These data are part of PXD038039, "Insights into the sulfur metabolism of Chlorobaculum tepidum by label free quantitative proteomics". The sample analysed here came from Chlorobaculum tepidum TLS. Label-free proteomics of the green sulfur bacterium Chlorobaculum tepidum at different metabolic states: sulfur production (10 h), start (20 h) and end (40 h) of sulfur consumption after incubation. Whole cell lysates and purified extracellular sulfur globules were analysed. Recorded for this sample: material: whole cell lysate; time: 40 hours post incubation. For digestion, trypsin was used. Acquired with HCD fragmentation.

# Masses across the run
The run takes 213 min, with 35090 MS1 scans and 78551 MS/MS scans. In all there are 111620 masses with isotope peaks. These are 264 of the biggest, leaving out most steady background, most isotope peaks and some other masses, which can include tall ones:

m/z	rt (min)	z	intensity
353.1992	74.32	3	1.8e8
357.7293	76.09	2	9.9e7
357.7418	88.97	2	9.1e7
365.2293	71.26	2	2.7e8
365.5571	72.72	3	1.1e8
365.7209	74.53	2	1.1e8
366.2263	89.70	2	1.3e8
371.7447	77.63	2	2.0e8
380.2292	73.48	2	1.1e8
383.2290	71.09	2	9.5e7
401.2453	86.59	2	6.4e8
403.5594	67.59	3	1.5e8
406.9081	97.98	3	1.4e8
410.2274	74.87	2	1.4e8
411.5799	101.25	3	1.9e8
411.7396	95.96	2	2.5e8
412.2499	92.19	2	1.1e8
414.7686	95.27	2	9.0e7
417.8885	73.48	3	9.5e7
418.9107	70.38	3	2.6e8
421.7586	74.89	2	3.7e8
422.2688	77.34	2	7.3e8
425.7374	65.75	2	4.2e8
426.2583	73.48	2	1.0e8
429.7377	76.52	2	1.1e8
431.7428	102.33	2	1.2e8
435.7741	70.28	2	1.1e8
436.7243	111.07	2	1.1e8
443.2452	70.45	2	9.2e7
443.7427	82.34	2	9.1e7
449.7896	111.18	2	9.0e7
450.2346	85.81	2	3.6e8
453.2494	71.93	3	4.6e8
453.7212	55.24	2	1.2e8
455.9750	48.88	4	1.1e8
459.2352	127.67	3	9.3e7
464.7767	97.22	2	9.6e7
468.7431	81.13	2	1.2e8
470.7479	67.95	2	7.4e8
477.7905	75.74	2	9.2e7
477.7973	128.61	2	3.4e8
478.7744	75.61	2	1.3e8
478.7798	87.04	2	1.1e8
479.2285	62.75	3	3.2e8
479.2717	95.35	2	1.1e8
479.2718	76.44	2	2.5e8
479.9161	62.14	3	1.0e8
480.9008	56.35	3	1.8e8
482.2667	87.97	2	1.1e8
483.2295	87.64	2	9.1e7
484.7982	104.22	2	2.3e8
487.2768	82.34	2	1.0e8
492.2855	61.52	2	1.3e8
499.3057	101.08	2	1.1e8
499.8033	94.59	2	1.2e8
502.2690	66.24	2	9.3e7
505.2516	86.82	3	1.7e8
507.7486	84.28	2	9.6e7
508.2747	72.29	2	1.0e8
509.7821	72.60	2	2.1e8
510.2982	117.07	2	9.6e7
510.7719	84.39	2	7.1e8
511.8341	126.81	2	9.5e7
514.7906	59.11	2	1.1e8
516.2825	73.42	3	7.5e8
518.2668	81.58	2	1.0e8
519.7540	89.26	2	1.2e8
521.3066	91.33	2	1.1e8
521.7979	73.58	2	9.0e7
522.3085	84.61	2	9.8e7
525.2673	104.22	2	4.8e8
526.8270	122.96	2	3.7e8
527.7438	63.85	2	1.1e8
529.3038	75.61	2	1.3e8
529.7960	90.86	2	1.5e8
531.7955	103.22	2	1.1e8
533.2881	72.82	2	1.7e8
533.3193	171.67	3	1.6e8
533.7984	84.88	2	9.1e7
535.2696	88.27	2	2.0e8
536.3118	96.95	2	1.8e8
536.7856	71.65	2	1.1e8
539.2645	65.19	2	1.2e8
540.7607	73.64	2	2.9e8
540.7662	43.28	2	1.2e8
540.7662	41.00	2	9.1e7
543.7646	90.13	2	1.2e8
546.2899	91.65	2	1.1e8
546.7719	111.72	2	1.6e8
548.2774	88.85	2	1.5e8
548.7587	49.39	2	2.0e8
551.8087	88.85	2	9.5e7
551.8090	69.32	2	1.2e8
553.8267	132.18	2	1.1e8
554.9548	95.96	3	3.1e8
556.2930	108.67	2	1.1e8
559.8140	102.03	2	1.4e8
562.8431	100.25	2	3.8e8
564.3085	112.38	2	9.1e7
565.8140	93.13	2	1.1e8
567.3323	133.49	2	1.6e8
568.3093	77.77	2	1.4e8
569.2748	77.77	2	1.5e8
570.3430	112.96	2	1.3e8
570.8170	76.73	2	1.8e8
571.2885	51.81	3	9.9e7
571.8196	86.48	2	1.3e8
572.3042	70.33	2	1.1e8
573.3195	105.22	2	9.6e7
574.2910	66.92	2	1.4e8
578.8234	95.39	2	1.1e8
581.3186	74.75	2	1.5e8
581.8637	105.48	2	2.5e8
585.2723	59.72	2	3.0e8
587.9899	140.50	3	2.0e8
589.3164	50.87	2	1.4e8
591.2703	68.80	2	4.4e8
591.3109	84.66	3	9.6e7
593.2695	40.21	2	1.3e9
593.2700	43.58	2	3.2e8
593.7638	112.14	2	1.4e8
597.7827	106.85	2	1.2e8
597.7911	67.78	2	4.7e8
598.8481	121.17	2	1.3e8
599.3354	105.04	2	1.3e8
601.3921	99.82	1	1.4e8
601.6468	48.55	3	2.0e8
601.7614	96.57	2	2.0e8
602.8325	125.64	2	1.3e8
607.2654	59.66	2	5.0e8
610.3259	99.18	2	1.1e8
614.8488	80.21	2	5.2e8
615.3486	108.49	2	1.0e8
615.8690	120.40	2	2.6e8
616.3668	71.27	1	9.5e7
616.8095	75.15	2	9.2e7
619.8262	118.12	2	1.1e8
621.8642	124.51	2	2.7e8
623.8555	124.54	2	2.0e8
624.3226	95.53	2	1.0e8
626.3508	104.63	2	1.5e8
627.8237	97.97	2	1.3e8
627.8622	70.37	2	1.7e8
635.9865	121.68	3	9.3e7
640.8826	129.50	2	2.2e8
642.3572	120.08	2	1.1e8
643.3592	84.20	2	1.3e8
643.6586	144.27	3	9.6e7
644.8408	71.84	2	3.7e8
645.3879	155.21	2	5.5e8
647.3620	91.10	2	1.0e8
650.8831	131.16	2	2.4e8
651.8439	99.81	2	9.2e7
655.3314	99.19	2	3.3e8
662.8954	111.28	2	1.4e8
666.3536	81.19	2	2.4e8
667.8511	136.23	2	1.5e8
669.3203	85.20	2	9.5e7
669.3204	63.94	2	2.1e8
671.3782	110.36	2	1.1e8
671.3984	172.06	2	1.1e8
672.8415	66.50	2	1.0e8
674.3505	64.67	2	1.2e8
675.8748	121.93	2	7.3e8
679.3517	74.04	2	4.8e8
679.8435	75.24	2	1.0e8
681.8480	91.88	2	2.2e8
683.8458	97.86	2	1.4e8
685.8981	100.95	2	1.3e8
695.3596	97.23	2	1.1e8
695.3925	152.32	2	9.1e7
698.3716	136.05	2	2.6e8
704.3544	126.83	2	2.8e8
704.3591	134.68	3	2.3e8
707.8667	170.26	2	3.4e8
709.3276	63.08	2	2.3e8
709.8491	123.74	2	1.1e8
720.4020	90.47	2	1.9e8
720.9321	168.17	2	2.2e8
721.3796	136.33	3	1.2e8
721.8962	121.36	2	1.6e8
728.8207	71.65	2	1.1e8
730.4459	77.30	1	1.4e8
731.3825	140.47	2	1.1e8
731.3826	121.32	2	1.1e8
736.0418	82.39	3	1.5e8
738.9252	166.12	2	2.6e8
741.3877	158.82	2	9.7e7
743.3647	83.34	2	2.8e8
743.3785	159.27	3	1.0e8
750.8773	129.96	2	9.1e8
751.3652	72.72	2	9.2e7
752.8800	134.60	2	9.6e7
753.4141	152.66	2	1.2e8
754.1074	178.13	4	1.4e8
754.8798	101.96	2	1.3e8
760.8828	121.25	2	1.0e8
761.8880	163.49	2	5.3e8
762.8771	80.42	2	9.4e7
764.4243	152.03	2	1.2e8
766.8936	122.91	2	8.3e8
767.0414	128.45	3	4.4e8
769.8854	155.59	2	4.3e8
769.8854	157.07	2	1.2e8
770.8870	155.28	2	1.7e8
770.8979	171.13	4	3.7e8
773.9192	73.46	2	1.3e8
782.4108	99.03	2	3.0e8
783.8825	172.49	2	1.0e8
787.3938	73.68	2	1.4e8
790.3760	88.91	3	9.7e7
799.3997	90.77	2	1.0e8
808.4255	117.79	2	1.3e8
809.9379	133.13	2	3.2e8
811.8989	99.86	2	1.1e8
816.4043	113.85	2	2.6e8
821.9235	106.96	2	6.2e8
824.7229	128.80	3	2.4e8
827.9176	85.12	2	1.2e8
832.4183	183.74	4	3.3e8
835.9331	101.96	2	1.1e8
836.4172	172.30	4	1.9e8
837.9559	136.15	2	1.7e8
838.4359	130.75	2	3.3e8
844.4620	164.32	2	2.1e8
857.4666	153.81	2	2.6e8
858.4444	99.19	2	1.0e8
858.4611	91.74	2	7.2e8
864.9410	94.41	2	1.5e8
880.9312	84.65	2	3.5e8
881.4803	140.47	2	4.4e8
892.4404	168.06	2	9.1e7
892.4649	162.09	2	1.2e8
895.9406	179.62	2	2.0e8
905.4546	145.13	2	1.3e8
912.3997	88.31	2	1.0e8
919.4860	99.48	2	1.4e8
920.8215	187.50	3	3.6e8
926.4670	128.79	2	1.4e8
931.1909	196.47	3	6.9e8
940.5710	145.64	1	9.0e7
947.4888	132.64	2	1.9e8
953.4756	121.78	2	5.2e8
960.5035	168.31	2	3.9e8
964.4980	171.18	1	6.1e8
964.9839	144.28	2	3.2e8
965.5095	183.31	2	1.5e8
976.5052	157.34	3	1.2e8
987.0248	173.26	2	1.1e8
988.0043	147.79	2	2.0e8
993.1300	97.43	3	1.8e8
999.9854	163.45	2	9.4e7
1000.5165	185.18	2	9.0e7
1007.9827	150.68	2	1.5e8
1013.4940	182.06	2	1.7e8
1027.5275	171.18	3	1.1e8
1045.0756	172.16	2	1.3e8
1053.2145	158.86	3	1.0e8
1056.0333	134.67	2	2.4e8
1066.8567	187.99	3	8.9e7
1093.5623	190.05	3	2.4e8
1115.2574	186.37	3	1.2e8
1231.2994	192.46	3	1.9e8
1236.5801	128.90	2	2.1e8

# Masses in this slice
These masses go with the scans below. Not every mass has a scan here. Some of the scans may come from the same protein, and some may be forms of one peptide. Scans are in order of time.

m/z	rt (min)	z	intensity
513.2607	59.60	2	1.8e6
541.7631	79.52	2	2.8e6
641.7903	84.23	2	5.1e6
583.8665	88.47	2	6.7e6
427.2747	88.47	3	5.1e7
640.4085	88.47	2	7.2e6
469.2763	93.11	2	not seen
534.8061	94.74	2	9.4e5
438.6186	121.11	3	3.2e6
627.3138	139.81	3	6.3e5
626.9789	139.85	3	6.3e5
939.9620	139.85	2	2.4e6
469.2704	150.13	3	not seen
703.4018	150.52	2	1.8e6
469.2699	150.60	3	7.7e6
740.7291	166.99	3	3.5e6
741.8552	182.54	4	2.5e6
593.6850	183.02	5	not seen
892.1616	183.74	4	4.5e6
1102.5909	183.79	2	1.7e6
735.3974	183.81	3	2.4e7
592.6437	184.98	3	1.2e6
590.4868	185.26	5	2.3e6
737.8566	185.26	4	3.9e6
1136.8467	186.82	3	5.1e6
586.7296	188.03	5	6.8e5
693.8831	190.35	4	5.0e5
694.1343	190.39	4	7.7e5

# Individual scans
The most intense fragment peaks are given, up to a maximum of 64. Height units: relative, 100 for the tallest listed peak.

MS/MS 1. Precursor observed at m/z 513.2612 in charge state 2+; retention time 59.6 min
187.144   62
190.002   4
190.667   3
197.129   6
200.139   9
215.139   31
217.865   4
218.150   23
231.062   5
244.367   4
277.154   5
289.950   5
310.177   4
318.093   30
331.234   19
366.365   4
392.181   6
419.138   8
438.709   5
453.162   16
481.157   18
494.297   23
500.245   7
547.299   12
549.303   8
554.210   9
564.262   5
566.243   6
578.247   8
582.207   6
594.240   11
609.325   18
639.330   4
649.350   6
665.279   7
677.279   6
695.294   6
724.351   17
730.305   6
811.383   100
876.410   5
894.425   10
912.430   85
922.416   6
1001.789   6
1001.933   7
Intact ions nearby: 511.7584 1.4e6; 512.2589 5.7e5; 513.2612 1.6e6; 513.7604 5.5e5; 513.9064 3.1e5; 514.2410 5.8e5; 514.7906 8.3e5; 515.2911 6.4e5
Suggested sequence: ITSDDYLAK
Chance of being right: 0.99
Source protein: Glutamate--tRNA ligase (gltX, Q9F724)
Explained peaks:
218.150	y2
331.234	y3
494.297	y4
609.325	y5
724.351	y6
811.383	y7
912.430	y8
215.139	b2
695.294	b6
200.139	y2-H2O
894.425	y8-H2O
197.129	b2-H2O
677.279	b6-H2O
187.144	a2
231.062	int DD
277.154	int YL
318.093	int SDD
392.181	int DYL
419.138	int TSDD
481.157	int SDDY

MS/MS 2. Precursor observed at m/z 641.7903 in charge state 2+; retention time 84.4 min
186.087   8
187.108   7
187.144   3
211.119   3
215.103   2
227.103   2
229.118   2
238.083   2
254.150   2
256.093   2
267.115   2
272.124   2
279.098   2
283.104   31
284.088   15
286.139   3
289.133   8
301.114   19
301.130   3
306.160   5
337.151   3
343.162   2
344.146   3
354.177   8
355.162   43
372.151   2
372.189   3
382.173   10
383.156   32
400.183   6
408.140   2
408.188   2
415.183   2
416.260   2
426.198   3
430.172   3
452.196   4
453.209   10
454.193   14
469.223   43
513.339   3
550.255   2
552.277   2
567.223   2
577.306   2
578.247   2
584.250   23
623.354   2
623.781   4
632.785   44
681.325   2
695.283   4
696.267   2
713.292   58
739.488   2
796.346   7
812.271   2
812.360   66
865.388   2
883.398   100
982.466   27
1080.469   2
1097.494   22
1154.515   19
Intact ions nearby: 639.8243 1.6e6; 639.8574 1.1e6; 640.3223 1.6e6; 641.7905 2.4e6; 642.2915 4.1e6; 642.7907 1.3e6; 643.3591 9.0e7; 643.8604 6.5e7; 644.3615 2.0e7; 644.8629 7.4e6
Suggested sequence: QGDVAVEDYMR
Chance of being right: 0.99
Source protein: Glutamate--tRNA ligase (gltX, Q9F724)
Explained peaks:
306.160	y2
469.223	y3
584.250	y4
713.292	y5
812.360	y6
883.398	y7
982.466	y8
1097.494	y9
1154.515	y10
186.087	b2
301.114	b3
400.183	b4
289.133	y2-NH3
452.196	y3-NH3
567.223	y4-NH3
695.283	y5-H2O
696.267	y5-NH3
865.388	y7-H2O
1080.469	y9-NH3
283.104	b3-H2O
284.088	b3-NH3
382.173	b4-H2O
383.156	b4-NH3
453.209	b5-H2O
454.193	b5-NH3
552.277	b6-H2O
681.325	b7-H2O
796.346	b8-H2O
372.189	a4
632.785	prec-H2O²⁺
187.108	int DV-CO
215.103	int DV
229.118	int VE
272.124	int GDV
279.098	int DY
286.139	int DVA
343.162	int GDVA
344.146	int VED
408.140	int EDY
415.183	int AVED

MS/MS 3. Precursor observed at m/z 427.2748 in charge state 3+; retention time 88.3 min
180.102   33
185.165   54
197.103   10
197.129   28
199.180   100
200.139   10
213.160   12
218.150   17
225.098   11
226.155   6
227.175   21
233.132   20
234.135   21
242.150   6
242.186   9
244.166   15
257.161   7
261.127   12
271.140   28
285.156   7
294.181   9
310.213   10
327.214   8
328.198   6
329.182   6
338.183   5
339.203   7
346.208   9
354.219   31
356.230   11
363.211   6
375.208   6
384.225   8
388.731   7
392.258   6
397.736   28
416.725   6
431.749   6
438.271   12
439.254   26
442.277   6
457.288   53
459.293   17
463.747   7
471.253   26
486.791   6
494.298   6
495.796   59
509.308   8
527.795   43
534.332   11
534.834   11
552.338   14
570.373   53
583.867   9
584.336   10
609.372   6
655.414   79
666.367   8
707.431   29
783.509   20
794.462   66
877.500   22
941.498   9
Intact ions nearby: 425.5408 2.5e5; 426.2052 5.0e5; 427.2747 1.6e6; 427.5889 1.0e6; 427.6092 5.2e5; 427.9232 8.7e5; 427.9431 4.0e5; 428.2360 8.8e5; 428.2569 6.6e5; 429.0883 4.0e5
Suggested sequence: IVGNIKPVLQAK
Chance of being right: 0.99
Source protein: Glutamate--tRNA ligase (gltX, Q9F724)
Explained peaks:
218.150	y2
346.208	y3
459.293	y4
655.414	y6
783.509	y7
392.258	y7²⁺
534.332	y10²⁺
583.867	y11²⁺
213.160	b2
384.225	b4
200.139	y2-H2O
328.198	y3-H2O
329.182	y3-NH3
185.165	a2
242.186	a3
356.230	a4
271.140	int VGN
285.156	int GNI
310.213	int PVL
438.271	int PVLQ
509.308	int PVLQA
534.834	y10²⁺+i
Likely also present: LILM[+15.9949]SHLGRPK [z=3] - b2 227.175, y2 244.166, y4 457.288, y5 570.373, y6 707.431, y7 794.462, y8 941.498

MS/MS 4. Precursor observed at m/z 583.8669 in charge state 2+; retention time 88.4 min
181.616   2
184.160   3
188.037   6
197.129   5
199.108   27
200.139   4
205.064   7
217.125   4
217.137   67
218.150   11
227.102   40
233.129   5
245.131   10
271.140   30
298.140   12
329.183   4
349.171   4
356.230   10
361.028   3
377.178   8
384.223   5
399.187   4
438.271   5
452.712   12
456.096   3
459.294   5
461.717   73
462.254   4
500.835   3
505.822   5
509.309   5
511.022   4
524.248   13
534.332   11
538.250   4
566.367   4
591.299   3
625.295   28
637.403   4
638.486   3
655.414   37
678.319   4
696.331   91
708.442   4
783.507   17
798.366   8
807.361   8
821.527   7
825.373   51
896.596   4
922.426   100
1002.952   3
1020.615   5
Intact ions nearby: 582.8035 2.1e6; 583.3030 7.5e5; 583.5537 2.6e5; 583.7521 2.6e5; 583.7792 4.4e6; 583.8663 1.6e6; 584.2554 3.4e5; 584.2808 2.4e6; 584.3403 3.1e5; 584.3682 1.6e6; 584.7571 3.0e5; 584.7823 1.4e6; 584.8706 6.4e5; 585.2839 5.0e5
Relative to scan 3, the neutral mass is about 113.08 Da lighter. The two peak together, so the shorter may have broken off the longer in the ion source. Shared peaks include scan 3's y2, y4, y6, y7 and y10²⁺. Shifted by that mass: that scan's b4 to 271.140 (b3 here).
Suggested sequence: VGNIKPVLQAK
Chance of being right: 0.99
Source protein: Glutamate--tRNA ligase (gltX, Q9F724)
Explained peaks:
218.150	y2
459.294	y4
655.414	y6
783.507	y7
896.596	y8
505.822	y9²⁺
534.332	y10²⁺
271.140	b3
384.223	b4
708.442	b7
821.527	b8
1020.615	b10
200.139	y2-H2O
329.183	y3-NH3
356.230	a4

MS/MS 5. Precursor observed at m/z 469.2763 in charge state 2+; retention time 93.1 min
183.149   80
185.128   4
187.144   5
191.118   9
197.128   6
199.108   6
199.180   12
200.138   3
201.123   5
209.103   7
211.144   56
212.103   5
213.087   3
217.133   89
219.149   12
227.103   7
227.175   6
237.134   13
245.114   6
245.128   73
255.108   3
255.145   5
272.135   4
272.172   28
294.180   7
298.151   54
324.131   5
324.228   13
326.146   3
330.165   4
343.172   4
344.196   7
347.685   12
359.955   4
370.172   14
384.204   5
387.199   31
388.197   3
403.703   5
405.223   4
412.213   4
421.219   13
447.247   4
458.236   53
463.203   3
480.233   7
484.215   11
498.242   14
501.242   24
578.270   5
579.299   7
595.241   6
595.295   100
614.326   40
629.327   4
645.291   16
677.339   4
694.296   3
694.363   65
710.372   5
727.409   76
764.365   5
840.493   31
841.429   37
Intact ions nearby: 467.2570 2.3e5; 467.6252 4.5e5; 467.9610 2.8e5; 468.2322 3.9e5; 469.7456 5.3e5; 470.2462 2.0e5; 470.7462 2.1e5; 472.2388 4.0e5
Suggested sequence: PLLLNPDR
Chance of being right: 0.98
Source protein: Glutamate--tRNA ligase (gltX, Q9F724)
Explained peaks:
387.199	y3
501.242	y4
614.326	y5
727.409	y6
840.493	y7
211.144	b2
324.228	b3
272.135	y2-H2O
370.172	y3-NH3
484.215	y4-NH3
183.149	a2

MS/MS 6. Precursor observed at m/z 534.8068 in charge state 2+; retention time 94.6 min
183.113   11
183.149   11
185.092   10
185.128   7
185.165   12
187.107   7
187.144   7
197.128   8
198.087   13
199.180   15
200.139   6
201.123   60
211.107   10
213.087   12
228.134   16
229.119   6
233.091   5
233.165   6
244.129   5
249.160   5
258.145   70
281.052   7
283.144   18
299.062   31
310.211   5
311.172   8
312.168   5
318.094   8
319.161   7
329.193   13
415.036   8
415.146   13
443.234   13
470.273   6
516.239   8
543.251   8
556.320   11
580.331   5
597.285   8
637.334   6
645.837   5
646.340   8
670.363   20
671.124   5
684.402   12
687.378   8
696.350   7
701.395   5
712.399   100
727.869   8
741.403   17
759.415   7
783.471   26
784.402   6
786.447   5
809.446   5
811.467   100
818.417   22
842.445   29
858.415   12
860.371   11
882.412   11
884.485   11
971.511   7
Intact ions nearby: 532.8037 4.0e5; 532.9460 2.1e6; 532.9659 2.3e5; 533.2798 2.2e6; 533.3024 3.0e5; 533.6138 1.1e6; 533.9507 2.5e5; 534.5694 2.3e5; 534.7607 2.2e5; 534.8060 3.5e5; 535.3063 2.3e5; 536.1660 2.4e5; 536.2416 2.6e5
Suggested sequence: AIERIEVPAA
Chance of being right: 0.90
Source protein: Glutamate--tRNA ligase (gltX, Q9F724)
Explained peaks:
258.145	y3
884.485	y8
185.128	b2
470.273	b4
712.399	b6
811.467	b7
684.402	a6
783.471	a7

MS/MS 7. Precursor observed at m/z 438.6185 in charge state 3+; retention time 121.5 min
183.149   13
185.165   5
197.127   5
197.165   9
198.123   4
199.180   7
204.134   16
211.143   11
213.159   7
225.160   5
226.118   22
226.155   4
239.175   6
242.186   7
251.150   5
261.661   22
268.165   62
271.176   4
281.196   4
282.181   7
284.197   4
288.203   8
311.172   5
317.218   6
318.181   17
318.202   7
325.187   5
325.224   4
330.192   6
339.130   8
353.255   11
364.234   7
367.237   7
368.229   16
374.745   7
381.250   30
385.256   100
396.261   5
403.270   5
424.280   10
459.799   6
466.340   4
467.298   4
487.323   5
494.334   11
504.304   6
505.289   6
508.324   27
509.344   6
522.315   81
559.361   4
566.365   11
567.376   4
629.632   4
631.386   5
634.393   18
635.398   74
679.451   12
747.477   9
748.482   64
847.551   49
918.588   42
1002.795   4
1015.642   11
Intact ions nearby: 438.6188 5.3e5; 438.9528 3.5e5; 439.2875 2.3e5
Suggested sequence: GLKPAVLIHPIR
Chance of being right: 0.99
Source protein: Glutamate--tRNA ligase (gltX, Q9F724)
Explained peaks:
288.203	y2
385.256	y3
522.315	y4
261.661	y4²⁺
635.398	y5
318.202	y5²⁺
748.482	y6
374.745	y6²⁺
847.551	y7
424.280	y7²⁺
918.588	y8
459.799	y8²⁺
1015.642	y9
508.324	y9²⁺
396.261	b4
467.298	b5
566.365	b6
679.451	b7
271.176	y2-NH3
368.229	y3-NH3
504.304	y4-H2O
505.289	y4-NH3
281.196	b3-H2O
282.181	b3-NH3
183.149	int PI-CO
185.165	int VL-CO
211.143	int PI
213.159	int VL
226.155	int KP
242.186	int LK
251.150	int IH
268.165	int PAV
284.197	int AVL
364.234	int LIH
381.250	int PAVL
494.334	int PAVLI

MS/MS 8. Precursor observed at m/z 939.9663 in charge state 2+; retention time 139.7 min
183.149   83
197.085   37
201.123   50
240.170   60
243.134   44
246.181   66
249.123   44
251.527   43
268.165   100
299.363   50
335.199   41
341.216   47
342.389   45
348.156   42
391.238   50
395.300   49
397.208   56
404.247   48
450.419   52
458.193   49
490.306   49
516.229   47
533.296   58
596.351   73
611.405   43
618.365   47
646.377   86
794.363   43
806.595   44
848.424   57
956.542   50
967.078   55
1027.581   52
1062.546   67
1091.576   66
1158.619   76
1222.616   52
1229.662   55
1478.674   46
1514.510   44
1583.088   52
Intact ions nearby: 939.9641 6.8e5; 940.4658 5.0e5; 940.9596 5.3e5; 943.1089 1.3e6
Suggested sequence: GPIEFDSATIDDQVLMK
Chance of being right: 0.90
Source protein: Glutamate--tRNA ligase (gltX, Q9F724)
Explained peaks:
391.238	y3
490.306	y4
618.365	y5
848.424	y7
1062.546	y9
268.165	b3
397.208	b4
240.170	a3
341.216	int QVL

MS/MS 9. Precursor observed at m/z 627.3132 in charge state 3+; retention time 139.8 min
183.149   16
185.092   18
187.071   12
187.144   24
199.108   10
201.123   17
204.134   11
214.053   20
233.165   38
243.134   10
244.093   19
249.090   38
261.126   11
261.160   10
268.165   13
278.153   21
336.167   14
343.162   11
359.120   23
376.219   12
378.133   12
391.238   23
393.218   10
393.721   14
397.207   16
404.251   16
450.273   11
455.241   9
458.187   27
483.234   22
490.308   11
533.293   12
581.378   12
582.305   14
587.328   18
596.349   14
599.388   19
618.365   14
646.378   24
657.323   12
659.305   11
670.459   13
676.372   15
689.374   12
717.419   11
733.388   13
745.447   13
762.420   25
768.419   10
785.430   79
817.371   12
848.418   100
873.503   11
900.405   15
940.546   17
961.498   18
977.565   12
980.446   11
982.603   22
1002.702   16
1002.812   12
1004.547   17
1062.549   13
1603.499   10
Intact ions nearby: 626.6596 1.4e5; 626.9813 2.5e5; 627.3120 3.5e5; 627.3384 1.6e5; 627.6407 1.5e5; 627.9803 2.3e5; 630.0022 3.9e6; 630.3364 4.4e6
Suggested sequence: GPIEFDSATIDDQVLMK at M+1
Chance of being right: 0.99
Source protein: Glutamate--tRNA ligase (gltX, Q9F724)
Explained peaks:
278.153	y2
391.238	y3
490.308	y4
618.365	y5
733.388	y6
848.418	y7
961.498	y8
1062.549	y9
268.165	b3
397.207	b4
659.305	b6
817.371	b8
261.126	y2-NH3
900.405	b9-H2O
343.162	int DQV
359.120	int DDQ
458.187	int DDQV

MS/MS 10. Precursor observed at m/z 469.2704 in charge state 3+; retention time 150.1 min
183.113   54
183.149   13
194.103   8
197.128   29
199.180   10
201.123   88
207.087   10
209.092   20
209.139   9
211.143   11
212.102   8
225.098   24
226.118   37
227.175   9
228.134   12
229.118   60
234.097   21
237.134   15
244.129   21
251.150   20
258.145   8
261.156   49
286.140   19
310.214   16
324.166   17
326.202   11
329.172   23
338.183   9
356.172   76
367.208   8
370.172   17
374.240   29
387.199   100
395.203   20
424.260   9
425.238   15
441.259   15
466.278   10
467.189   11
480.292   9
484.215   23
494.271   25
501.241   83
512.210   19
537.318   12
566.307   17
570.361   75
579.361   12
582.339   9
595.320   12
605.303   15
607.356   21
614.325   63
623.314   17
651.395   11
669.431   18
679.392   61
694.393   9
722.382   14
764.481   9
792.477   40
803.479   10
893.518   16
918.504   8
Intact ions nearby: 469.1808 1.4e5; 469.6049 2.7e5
Against scan 5, the neutral mass is about 468.25 Da heavier. Shared peaks include that scan's y3, y4 and y5. Shifted by that mass: scan 5's b2 to 679.392 (b6 here), b3 to 792.477 (b7 here).
Suggested sequence: FAHLPLLLNPDR
Chance of being right: 0.99
Source protein: Glutamate--tRNA ligase (gltX, Q9F724)
Explained peaks:
387.199	y3
194.103	y3²⁺
501.241	y4
614.325	y5
356.172	b3
566.307	b5
679.392	b6
792.477	b7
370.172	y3-NH3
484.215	y4-NH3
651.395	a6
764.481	a7

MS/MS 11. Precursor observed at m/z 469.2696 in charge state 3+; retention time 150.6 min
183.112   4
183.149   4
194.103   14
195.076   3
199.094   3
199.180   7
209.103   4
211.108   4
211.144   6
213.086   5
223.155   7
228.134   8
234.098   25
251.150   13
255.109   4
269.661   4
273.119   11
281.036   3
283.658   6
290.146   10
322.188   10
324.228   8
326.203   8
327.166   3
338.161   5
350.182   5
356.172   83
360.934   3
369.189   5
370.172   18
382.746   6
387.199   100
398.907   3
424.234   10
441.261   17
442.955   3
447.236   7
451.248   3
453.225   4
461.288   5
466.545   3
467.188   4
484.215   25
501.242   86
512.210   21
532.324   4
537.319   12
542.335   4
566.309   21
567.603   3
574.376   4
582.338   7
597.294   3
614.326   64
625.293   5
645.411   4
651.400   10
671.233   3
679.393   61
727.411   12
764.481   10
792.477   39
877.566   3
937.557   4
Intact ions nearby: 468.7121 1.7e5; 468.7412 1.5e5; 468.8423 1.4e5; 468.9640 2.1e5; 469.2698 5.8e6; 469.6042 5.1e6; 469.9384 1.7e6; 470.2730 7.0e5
The same precursor as scan 10. The peaks in common include scan 10's b3, b5, b6, b7, y3, y3²⁺, y4 and y5.
Suggested sequence: FAHLPLLLNPDR
Chance of being right: 0.99
Source protein: Glutamate--tRNA ligase (gltX, Q9F724)
Explained peaks:
290.146	y2
387.199	y3
194.103	y3²⁺
501.242	y4
614.326	y5
727.411	y6
356.172	b3
566.309	b5
283.658	b5²⁺
679.393	b6
792.477	b7
273.119	y2-NH3
369.189	y3-H2O
370.172	y3-NH3
484.215	y4-NH3
597.294	y5-NH3
338.161	b3-H2O
451.248	b4-H2O
651.400	a6
764.481	a7
183.149	int LP-CO
209.103	int AH
211.144	int LP
213.086	int PD
223.155	int HL-CO
228.134	int LN
251.150	int HL
322.188	int AHL
324.228	int LPL
461.288	int HLPL

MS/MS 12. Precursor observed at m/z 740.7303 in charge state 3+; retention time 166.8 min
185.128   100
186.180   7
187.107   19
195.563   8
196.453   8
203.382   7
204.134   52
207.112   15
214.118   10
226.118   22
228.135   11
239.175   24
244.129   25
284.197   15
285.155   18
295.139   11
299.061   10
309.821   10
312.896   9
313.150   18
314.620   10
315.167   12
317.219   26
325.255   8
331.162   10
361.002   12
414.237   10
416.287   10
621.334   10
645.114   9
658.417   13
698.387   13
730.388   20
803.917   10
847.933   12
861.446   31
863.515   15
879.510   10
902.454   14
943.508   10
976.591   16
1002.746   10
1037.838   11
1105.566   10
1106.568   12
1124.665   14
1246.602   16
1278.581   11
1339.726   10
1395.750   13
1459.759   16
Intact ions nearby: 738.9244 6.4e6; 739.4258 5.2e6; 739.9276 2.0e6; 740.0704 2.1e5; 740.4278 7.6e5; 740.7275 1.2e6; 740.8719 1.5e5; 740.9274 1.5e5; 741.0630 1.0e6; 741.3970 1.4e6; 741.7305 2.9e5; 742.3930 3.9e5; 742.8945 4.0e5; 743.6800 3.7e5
Suggested sequence: IAVSGVSFGPSLYHM[+15.9949]LEVLGK
Chance of being right: 0.90
Source protein: Glutamate--tRNA ligase (gltX, Q9F724)
Explained peaks:
204.134	y2
317.219	y3
416.287	y4
658.417	y6
1105.566	y9
1459.759	y13
730.388	y13²⁺
803.917	y14²⁺
185.128	b2
284.197	b3
187.107	y2-NH3
698.387	y13-CH4SO²⁺
226.118	int VSG-H2O
244.129	int VSG
315.167	int AVSG
331.162	int SGVS
1106.568	y9+i

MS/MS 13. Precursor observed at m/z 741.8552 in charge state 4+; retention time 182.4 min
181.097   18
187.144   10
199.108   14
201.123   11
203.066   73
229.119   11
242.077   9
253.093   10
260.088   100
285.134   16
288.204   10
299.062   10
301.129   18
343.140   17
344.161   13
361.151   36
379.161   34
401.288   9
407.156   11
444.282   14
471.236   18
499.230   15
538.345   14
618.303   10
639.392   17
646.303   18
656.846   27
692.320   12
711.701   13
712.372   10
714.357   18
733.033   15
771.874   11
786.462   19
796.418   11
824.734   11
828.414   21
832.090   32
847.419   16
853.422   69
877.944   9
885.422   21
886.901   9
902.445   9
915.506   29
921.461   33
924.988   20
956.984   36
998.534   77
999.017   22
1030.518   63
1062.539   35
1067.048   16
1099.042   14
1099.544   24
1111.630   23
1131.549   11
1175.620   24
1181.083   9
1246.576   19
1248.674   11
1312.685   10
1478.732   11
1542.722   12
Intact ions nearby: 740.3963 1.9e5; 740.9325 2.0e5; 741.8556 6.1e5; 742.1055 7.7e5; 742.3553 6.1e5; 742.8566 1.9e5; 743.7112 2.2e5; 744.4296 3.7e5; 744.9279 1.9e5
Suggested sequence: SDGFPTYHFASVIDDHLM[+15.9949]EFTHIIR
Chance of being right: 0.99
Source protein: Glutamate--tRNA ligase (gltX, Q9F724)
Explained peaks:
288.204	y2
401.288	y3
538.345	y4
639.392	y5
786.462	y6
915.506	y7
1062.539	y8
1175.620	y9
1312.685	y10
656.846	y10²⁺
714.357	y11²⁺
1542.722	y12
771.874	y12²⁺
828.414	y13²⁺
877.944	y14²⁺
921.461	y15²⁺
956.984	y16²⁺
1030.518	y17²⁺
1099.042	y18²⁺
733.033	y18³⁺
853.422	y21³⁺
902.445	y22³⁺
203.066	b2
260.088	b3
407.156	b4
1111.630	y9-CH4SO
1478.732	y12-CH4SO
796.418	y13-CH4SO²⁺
924.988	y16-CH4SO²⁺
1067.048	y18-CH4SO²⁺
242.077	b3-H2O
379.161	a4
181.097	int PT-H2O
199.108	int PT
201.123	int ID-CO
229.119	int ID
253.093	int DH
285.134	int HF
301.129	int YH
499.230	int PTYH
646.303	int PTYHF
1099.544	y18²⁺+i

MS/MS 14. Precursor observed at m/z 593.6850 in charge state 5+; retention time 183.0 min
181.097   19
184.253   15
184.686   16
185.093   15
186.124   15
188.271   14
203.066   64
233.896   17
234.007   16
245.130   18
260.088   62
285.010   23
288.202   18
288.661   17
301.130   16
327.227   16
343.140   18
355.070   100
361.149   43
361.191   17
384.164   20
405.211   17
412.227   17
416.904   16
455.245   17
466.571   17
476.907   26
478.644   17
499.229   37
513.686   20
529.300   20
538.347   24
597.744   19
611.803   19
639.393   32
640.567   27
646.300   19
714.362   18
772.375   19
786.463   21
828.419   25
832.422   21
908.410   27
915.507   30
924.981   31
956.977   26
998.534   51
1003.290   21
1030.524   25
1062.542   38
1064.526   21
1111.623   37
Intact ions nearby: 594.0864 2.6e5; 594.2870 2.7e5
The same neutral mass as scan 13, in a different charge state. Shared peaks include scan 13's y5, y6, y7, y8, y11²⁺, y13²⁺, y16²⁺ and y17²⁺.
Suggested sequence: SDGFPTYHFASVIDDHLM[+15.9949]EFTHIIR
Chance of being right: 0.99
Source protein: Glutamate--tRNA ligase (gltX, Q9F724)
Explained peaks:
288.202	y2
538.347	y4
639.393	y5
786.463	y6
915.507	y7
1062.542	y8
714.362	y11²⁺
828.419	y13²⁺
956.977	y16²⁺
1030.524	y17²⁺
203.066	b2
260.088	b3
1111.623	y9-CH4SO
924.981	y16-CH4SO²⁺
646.300	b12-H2O²⁺
405.211	int FASV
499.229	int PTYH

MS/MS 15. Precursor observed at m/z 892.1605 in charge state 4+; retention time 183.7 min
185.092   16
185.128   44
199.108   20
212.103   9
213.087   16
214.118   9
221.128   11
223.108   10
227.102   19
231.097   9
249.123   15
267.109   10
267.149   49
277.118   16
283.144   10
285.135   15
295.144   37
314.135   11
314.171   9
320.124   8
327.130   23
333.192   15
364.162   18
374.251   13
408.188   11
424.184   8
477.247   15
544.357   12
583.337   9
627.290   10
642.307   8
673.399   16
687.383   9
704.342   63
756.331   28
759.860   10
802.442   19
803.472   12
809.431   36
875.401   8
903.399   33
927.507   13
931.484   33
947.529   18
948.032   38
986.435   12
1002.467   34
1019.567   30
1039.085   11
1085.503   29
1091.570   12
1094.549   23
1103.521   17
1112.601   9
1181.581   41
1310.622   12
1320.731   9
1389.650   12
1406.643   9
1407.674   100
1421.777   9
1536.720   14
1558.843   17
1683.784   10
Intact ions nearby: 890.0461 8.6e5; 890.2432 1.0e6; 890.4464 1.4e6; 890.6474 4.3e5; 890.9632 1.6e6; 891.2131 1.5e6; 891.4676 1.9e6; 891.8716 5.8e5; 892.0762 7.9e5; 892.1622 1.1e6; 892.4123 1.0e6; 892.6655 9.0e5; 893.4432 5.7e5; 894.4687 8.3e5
Suggested sequence: VNFEHEFVTFSSYFFFEPESYEEEAVAKR at M+1
Chance of being right: 0.99
Source protein: Glutamate--tRNA ligase (gltX, Q9F724)
Explained peaks:
374.251	y3
544.357	y5
673.399	y6
802.442	y7
931.484	y8
1094.549	y9
1181.581	y10
1310.622	y11
1407.674	y12
704.342	y12²⁺
1536.720	y13
1683.784	y14
214.118	b2
627.290	b5
756.331	b6
903.399	b7
1002.467	b8
1103.521	b9
759.860	y13-H2O²⁺
1085.503	b9-H2O
1406.643	b12-H2O
333.192	a3
875.401	a7
199.108	int EP-CO
221.128	int TF-CO
227.102	int EP
249.123	int TF
267.109	int EH
267.149	int FF-CO
277.118	int FE
295.144	int FF
314.135	int PES
424.184	int FFE

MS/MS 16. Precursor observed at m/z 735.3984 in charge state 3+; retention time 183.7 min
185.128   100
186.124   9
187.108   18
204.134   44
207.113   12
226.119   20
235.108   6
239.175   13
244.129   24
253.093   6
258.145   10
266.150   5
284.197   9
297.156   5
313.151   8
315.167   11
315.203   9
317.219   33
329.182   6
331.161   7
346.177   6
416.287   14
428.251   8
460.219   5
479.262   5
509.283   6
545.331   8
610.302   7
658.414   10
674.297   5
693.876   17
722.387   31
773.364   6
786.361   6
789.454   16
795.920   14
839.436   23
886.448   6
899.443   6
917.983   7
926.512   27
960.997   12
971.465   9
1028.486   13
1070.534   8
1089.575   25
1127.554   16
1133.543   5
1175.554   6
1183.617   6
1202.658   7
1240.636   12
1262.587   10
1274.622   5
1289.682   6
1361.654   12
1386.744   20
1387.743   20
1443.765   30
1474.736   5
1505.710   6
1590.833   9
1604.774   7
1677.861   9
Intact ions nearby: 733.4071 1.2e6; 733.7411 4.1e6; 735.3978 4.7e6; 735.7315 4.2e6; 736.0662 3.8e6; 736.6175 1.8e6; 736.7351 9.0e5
Compared with scan 12, the neutral mass is about 16.00 Da lighter. The peaks in common include scan 12's b2, b3, y2, y3, y4 and y6. Moved by the same mass, divided by the ion's charge: that scan's y9 to 1089.575, y13 to 1443.765, y13²⁺ to 722.387, y14²⁺ to 795.920.
Suggested sequence: IAVSGVSFGPSLYHMLEVLGK
Chance of being right: 0.99
Source protein: Glutamate--tRNA ligase (gltX, Q9F724)
Explained peaks:
204.134	y2
317.219	y3
416.287	y4
545.331	y5
658.414	y6
789.454	y7
926.512	y8
1089.575	y9
1202.658	y10
1289.682	y11
1386.744	y12
693.876	y12²⁺
1443.765	y13
722.387	y13²⁺
1590.833	y14
795.920	y14²⁺
1677.861	y15
839.436	y15²⁺
960.997	y18²⁺
185.128	b2
284.197	b3
428.251	b5
186.124	y2-H2O
187.108	y2-NH3
207.113	int SF-CO
226.119	int VSG-H2O
235.108	int SF
244.129	int VSG
258.145	int AVS
315.167	int AVSG
331.161	int SGVS
1387.743	y12+i

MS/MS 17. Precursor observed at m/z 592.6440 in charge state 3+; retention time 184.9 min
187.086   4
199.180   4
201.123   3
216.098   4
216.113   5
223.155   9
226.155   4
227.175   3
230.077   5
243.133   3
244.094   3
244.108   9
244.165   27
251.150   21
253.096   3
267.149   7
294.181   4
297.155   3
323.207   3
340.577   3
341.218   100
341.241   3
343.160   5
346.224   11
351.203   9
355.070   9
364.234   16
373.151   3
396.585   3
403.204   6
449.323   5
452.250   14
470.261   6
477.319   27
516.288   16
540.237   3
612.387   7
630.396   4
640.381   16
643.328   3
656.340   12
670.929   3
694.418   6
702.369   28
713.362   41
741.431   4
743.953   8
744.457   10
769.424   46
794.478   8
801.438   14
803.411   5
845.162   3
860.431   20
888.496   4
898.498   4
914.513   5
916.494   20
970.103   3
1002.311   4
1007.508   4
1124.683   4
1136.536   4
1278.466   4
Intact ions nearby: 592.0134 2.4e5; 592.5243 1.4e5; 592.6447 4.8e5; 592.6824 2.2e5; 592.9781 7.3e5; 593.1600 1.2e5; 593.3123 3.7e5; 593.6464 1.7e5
Suggested sequence: HLLLYEFFGWEPPK
Chance of being right: 0.99
Source protein: Glutamate--tRNA ligase (gltX, Q9F724)
Explained peaks:
244.165	y2
341.218	y3
470.261	y4
656.340	y5
713.362	y6
860.431	y7
1007.508	y8
1136.536	y9
251.150	b2
364.234	b3
477.319	b4
640.381	b5
769.424	b6
916.494	b7
226.155	y2-H2O
323.207	y3-H2O
452.250	y4-H2O
346.224	b3-H2O
223.155	a2
449.323	a4
612.387	a5
741.431	a6
888.496	a7
199.180	int LL-CO
216.113	int GW-CO
227.175	int LL
244.108	int GW
373.151	int GWE

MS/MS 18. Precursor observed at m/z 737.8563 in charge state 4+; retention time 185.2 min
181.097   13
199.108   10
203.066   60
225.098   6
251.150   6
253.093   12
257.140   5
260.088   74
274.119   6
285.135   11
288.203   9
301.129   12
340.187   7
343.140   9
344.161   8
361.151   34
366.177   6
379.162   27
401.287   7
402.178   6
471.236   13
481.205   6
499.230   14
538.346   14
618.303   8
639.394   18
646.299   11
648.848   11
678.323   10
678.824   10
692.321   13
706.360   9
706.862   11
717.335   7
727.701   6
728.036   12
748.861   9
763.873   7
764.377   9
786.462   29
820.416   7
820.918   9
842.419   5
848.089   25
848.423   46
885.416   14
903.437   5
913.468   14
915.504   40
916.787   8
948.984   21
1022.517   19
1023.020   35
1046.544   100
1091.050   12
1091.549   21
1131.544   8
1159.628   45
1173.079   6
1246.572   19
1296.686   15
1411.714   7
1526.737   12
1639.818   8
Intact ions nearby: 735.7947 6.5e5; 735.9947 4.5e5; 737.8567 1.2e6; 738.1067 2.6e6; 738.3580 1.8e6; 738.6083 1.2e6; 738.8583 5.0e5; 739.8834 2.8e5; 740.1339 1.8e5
Against scan 14, this peptide measures about 15.99 Da lighter. Shared peaks include that scan's b2, b3, y2, y4, y5, y6 and y7. Moved by the same mass, divided by the ion's charge: scan 14's y8 to 1046.544, y11²⁺ to 706.360, y13²⁺ to 820.416, y16²⁺ to 948.984, y17²⁺ to 1022.517.
Suggested sequence: SDGFPTYHFASVIDDHLMEFTHIIR
Chance of being right: 0.99
Source protein: Glutamate--tRNA ligase (gltX, Q9F724)
Explained peaks:
288.203	y2
401.287	y3
538.346	y4
639.394	y5
786.462	y6
915.504	y7
1046.544	y8
1159.628	y9
1296.686	y10
648.848	y10²⁺
1411.714	y11
706.360	y11²⁺
1526.737	y12
763.873	y12²⁺
1639.818	y13
820.416	y13²⁺
913.468	y15²⁺
948.984	y16²⁺
1022.517	y17²⁺
1091.050	y18²⁺
727.701	y18³⁺
848.089	y21³⁺
203.066	b2
260.088	b3
181.097	int PT-H2O
199.108	int PT
225.098	int DH-CO
251.150	int HL
253.093	int DH
257.140	int HF-CO
285.135	int HF
301.129	int YH
366.177	int DHL
402.178	int TYH
481.205	int IDDH
499.230	int PTYH
646.299	int PTYHF
717.335	int PTYHFA
706.862	y11²⁺+i
728.036	y18³⁺+i
764.377	y12²⁺+i
820.918	y13²⁺+i
848.423	y21³⁺+i
1023.020	y17²⁺+i
1091.549	y18²⁺+i

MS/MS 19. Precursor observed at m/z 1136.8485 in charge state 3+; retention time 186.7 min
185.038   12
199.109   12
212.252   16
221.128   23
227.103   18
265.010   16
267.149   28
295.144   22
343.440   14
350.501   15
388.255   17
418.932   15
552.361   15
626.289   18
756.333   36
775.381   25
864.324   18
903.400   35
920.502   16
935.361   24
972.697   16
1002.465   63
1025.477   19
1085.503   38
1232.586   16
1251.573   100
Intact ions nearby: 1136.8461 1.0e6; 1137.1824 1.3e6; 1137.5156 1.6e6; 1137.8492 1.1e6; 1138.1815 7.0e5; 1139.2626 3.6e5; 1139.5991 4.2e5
Suggested sequence: VNFEHEFVTFSSYFFFEPESYEEEAVAK
Chance of being right: 0.90
Source protein: Glutamate--tRNA ligase (gltX, Q9F724)
Explained peaks:
388.255	y4
775.381	y7
1025.477	y9
1251.573	y11
626.289	y11²⁺
756.333	b6
903.400	b7
1002.465	b8
1085.503	b9-H2O
199.109	int EP-CO
227.103	int EP
267.149	int FF-CO
295.144	int FF

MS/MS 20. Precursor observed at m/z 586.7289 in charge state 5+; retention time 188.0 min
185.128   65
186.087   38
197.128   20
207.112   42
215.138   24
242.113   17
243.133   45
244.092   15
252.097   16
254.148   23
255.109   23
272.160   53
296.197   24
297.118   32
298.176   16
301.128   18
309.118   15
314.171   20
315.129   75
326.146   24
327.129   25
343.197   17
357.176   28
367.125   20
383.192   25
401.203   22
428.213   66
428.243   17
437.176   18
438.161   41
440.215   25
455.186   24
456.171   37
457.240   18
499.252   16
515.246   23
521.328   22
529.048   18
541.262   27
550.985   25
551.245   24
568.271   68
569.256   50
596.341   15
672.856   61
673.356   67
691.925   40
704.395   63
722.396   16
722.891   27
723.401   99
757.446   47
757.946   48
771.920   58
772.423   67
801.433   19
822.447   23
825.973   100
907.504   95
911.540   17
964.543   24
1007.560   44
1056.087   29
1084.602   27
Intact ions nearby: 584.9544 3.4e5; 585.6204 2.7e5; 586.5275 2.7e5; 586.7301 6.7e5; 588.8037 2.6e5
Suggested sequence: IAVSGVSFGPSLYHMLEVLGKEAVLRR at M+1
Chance of being right: 0.90
Source protein: Glutamate--tRNA ligase (gltX, Q9F724)
Explained peaks:
521.328	y9²⁺
691.925	y12²⁺
757.446	y13²⁺
825.973	y14²⁺
550.985	y14³⁺
907.504	y15²⁺
1007.560	y17²⁺
1056.087	y18²⁺
704.395	y18³⁺
1084.602	y19²⁺
723.401	y19³⁺
801.433	y21³⁺
185.128	b2
911.540	y8-NH3
596.341	b7-H2O
242.113	int GPS
298.176	int PSL
343.197	int VSGV
757.946	y13²⁺+i

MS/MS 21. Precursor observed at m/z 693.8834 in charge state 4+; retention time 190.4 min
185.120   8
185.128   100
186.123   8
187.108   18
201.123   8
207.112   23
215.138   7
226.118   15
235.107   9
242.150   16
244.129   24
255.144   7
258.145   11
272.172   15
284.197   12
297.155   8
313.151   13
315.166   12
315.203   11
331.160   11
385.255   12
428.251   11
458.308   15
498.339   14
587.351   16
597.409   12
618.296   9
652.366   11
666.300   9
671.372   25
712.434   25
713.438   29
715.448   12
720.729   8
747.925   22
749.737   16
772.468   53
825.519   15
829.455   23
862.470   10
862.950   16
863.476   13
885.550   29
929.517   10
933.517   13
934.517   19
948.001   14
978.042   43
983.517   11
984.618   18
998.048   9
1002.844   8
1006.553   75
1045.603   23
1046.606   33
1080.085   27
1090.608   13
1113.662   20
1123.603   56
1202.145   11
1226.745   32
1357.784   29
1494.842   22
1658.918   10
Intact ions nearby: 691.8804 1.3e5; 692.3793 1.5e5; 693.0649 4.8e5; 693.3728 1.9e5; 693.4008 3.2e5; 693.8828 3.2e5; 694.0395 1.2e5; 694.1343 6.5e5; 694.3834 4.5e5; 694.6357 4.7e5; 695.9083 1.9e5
Against scan 16, the neutral mass is about 568.33 Da heavier. Recurring here: that scan's b2, b3 and b5. Moved by the same mass: that scan's y2 to 772.468 (y7 here), y3 to 885.550 (y8 here), y4 to 984.618 (y9 here), y5 to 1113.662 (y10 here), y6 to 1226.745 (y11 here).
Suggested sequence: IAVSGVSFGPSLYHMLEVLGKEAVLR
Chance of being right: 0.99
Source protein: Glutamate--tRNA ligase (gltX, Q9F724)
Explained peaks:
458.308	y4
587.351	y5
715.448	y6
772.468	y7
885.550	y8
984.618	y9
1113.662	y10
1226.745	y11
1357.784	y12
1494.842	y13
747.925	y13²⁺
829.455	y14²⁺
929.517	y16²⁺
978.042	y17²⁺
652.366	y17³⁺
1006.553	y18²⁺
671.372	y18³⁺
1080.085	y19²⁺
1123.603	y20²⁺
185.128	b2
284.197	b3
428.251	b5
998.048	y18-NH3²⁺
186.123	int GK
187.108	int VS
201.123	int SL
207.112	int SF-CO
226.118	int VSG-H2O
235.107	int SF
244.129	int VSG
258.145	int KE
297.155	int GKE-H2O
315.166	int GKE
331.160	int SGVS
Likely also present: EAAHILLNAVGYIDVIIPR [z=3] - y2 272.172, y3 385.255, y4 498.339, y5 597.409, y6 712.434, y7 825.519, b9 933.517, y9 1045.603

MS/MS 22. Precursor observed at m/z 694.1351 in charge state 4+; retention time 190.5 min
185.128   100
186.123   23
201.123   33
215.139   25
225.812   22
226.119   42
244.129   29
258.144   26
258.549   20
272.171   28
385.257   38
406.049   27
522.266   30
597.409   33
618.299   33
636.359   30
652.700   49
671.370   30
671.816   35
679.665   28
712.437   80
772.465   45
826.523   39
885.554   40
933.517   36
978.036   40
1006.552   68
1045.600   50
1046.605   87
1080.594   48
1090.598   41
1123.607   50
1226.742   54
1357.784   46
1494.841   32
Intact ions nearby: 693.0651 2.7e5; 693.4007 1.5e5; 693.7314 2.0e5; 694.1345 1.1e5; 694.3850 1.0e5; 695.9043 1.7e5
Suggested sequence: IAVSGVSFGPSLYHMLEVLGKEAVLR at M+1
Chance of being right: 0.90
Source protein: Glutamate--tRNA ligase (gltX, Q9F724)
Explained peaks:
772.465	y7
885.554	y8
1226.742	y11
1357.784	y12
1494.841	y13
978.036	y17²⁺
1006.552	y18²⁺
671.370	y18³⁺
1123.607	y20²⁺
185.128	b2
226.119	int VSG-H2O
244.129	int VSG
258.144	int AVS

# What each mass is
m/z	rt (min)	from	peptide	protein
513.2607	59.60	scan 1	ITSDDYLAK	gltX
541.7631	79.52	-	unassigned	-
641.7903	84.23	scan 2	QGDVAVEDYMR	gltX
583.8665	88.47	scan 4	VGNIKPVLQAK	gltX
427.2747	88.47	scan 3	IVGNIKPVLQAK	gltX
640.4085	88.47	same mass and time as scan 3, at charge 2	IVGNIKPVLQAK	gltX
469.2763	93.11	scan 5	PLLLNPDR	gltX
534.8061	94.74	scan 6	AIERIEVPAA	gltX
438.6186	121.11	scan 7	GLKPAVLIHPIR	gltX
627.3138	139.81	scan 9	GPIEFDSATIDDQVLMK at M+1	gltX
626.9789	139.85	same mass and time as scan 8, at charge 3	GPIEFDSATIDDQVLMK	gltX
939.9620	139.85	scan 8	GPIEFDSATIDDQVLMK	gltX
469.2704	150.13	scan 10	FAHLPLLLNPDR	gltX
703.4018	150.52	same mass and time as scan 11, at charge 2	FAHLPLLLNPDR	gltX
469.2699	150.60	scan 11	FAHLPLLLNPDR	gltX
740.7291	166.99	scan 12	IAVSGVSFGPSLYHM[+15.9949]LEVLGK	gltX
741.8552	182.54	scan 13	SDGFPTYHFASVIDDHLM[+15.9949]EFTHIIR	gltX
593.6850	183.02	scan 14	SDGFPTYHFASVIDDHLM[+15.9949]EFTHIIR	gltX
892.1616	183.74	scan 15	VNFEHEFVTFSSYFFFEPESYEEEAVAKR at M+1	gltX
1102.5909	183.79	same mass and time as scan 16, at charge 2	IAVSGVSFGPSLYHMLEVLGK	gltX
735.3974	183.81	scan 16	IAVSGVSFGPSLYHMLEVLGK	gltX
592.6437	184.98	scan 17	HLLLYEFFGWEPPK	gltX
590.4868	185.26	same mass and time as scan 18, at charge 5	SDGFPTYHFASVIDDHLMEFTHIIR	gltX
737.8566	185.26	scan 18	SDGFPTYHFASVIDDHLMEFTHIIR	gltX
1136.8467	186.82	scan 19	VNFEHEFVTFSSYFFFEPESYEEEAVAK	gltX
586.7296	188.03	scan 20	IAVSGVSFGPSLYHMLEVLGKEAVLRR at M+1	gltX
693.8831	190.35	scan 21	IAVSGVSFGPSLYHMLEVLGKEAVLR	gltX
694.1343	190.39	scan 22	IAVSGVSFGPSLYHMLEVLGKEAVLR at M+1	gltX

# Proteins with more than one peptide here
- Scans 1, 2, 3, 4, 5, 6, 7, 8, 9, 10, 11, 12, 13, 14, 15, 16, 17, 18, 19, 20, 21 and 22: 16 peptides of Glutamate--tRNA ligase (gltX, Q9F724). These scans cover residues 180-221, 232-257, 264-274, 344-355, 368-376, 385-413, 452-490 and 494-503 of its 503 residues.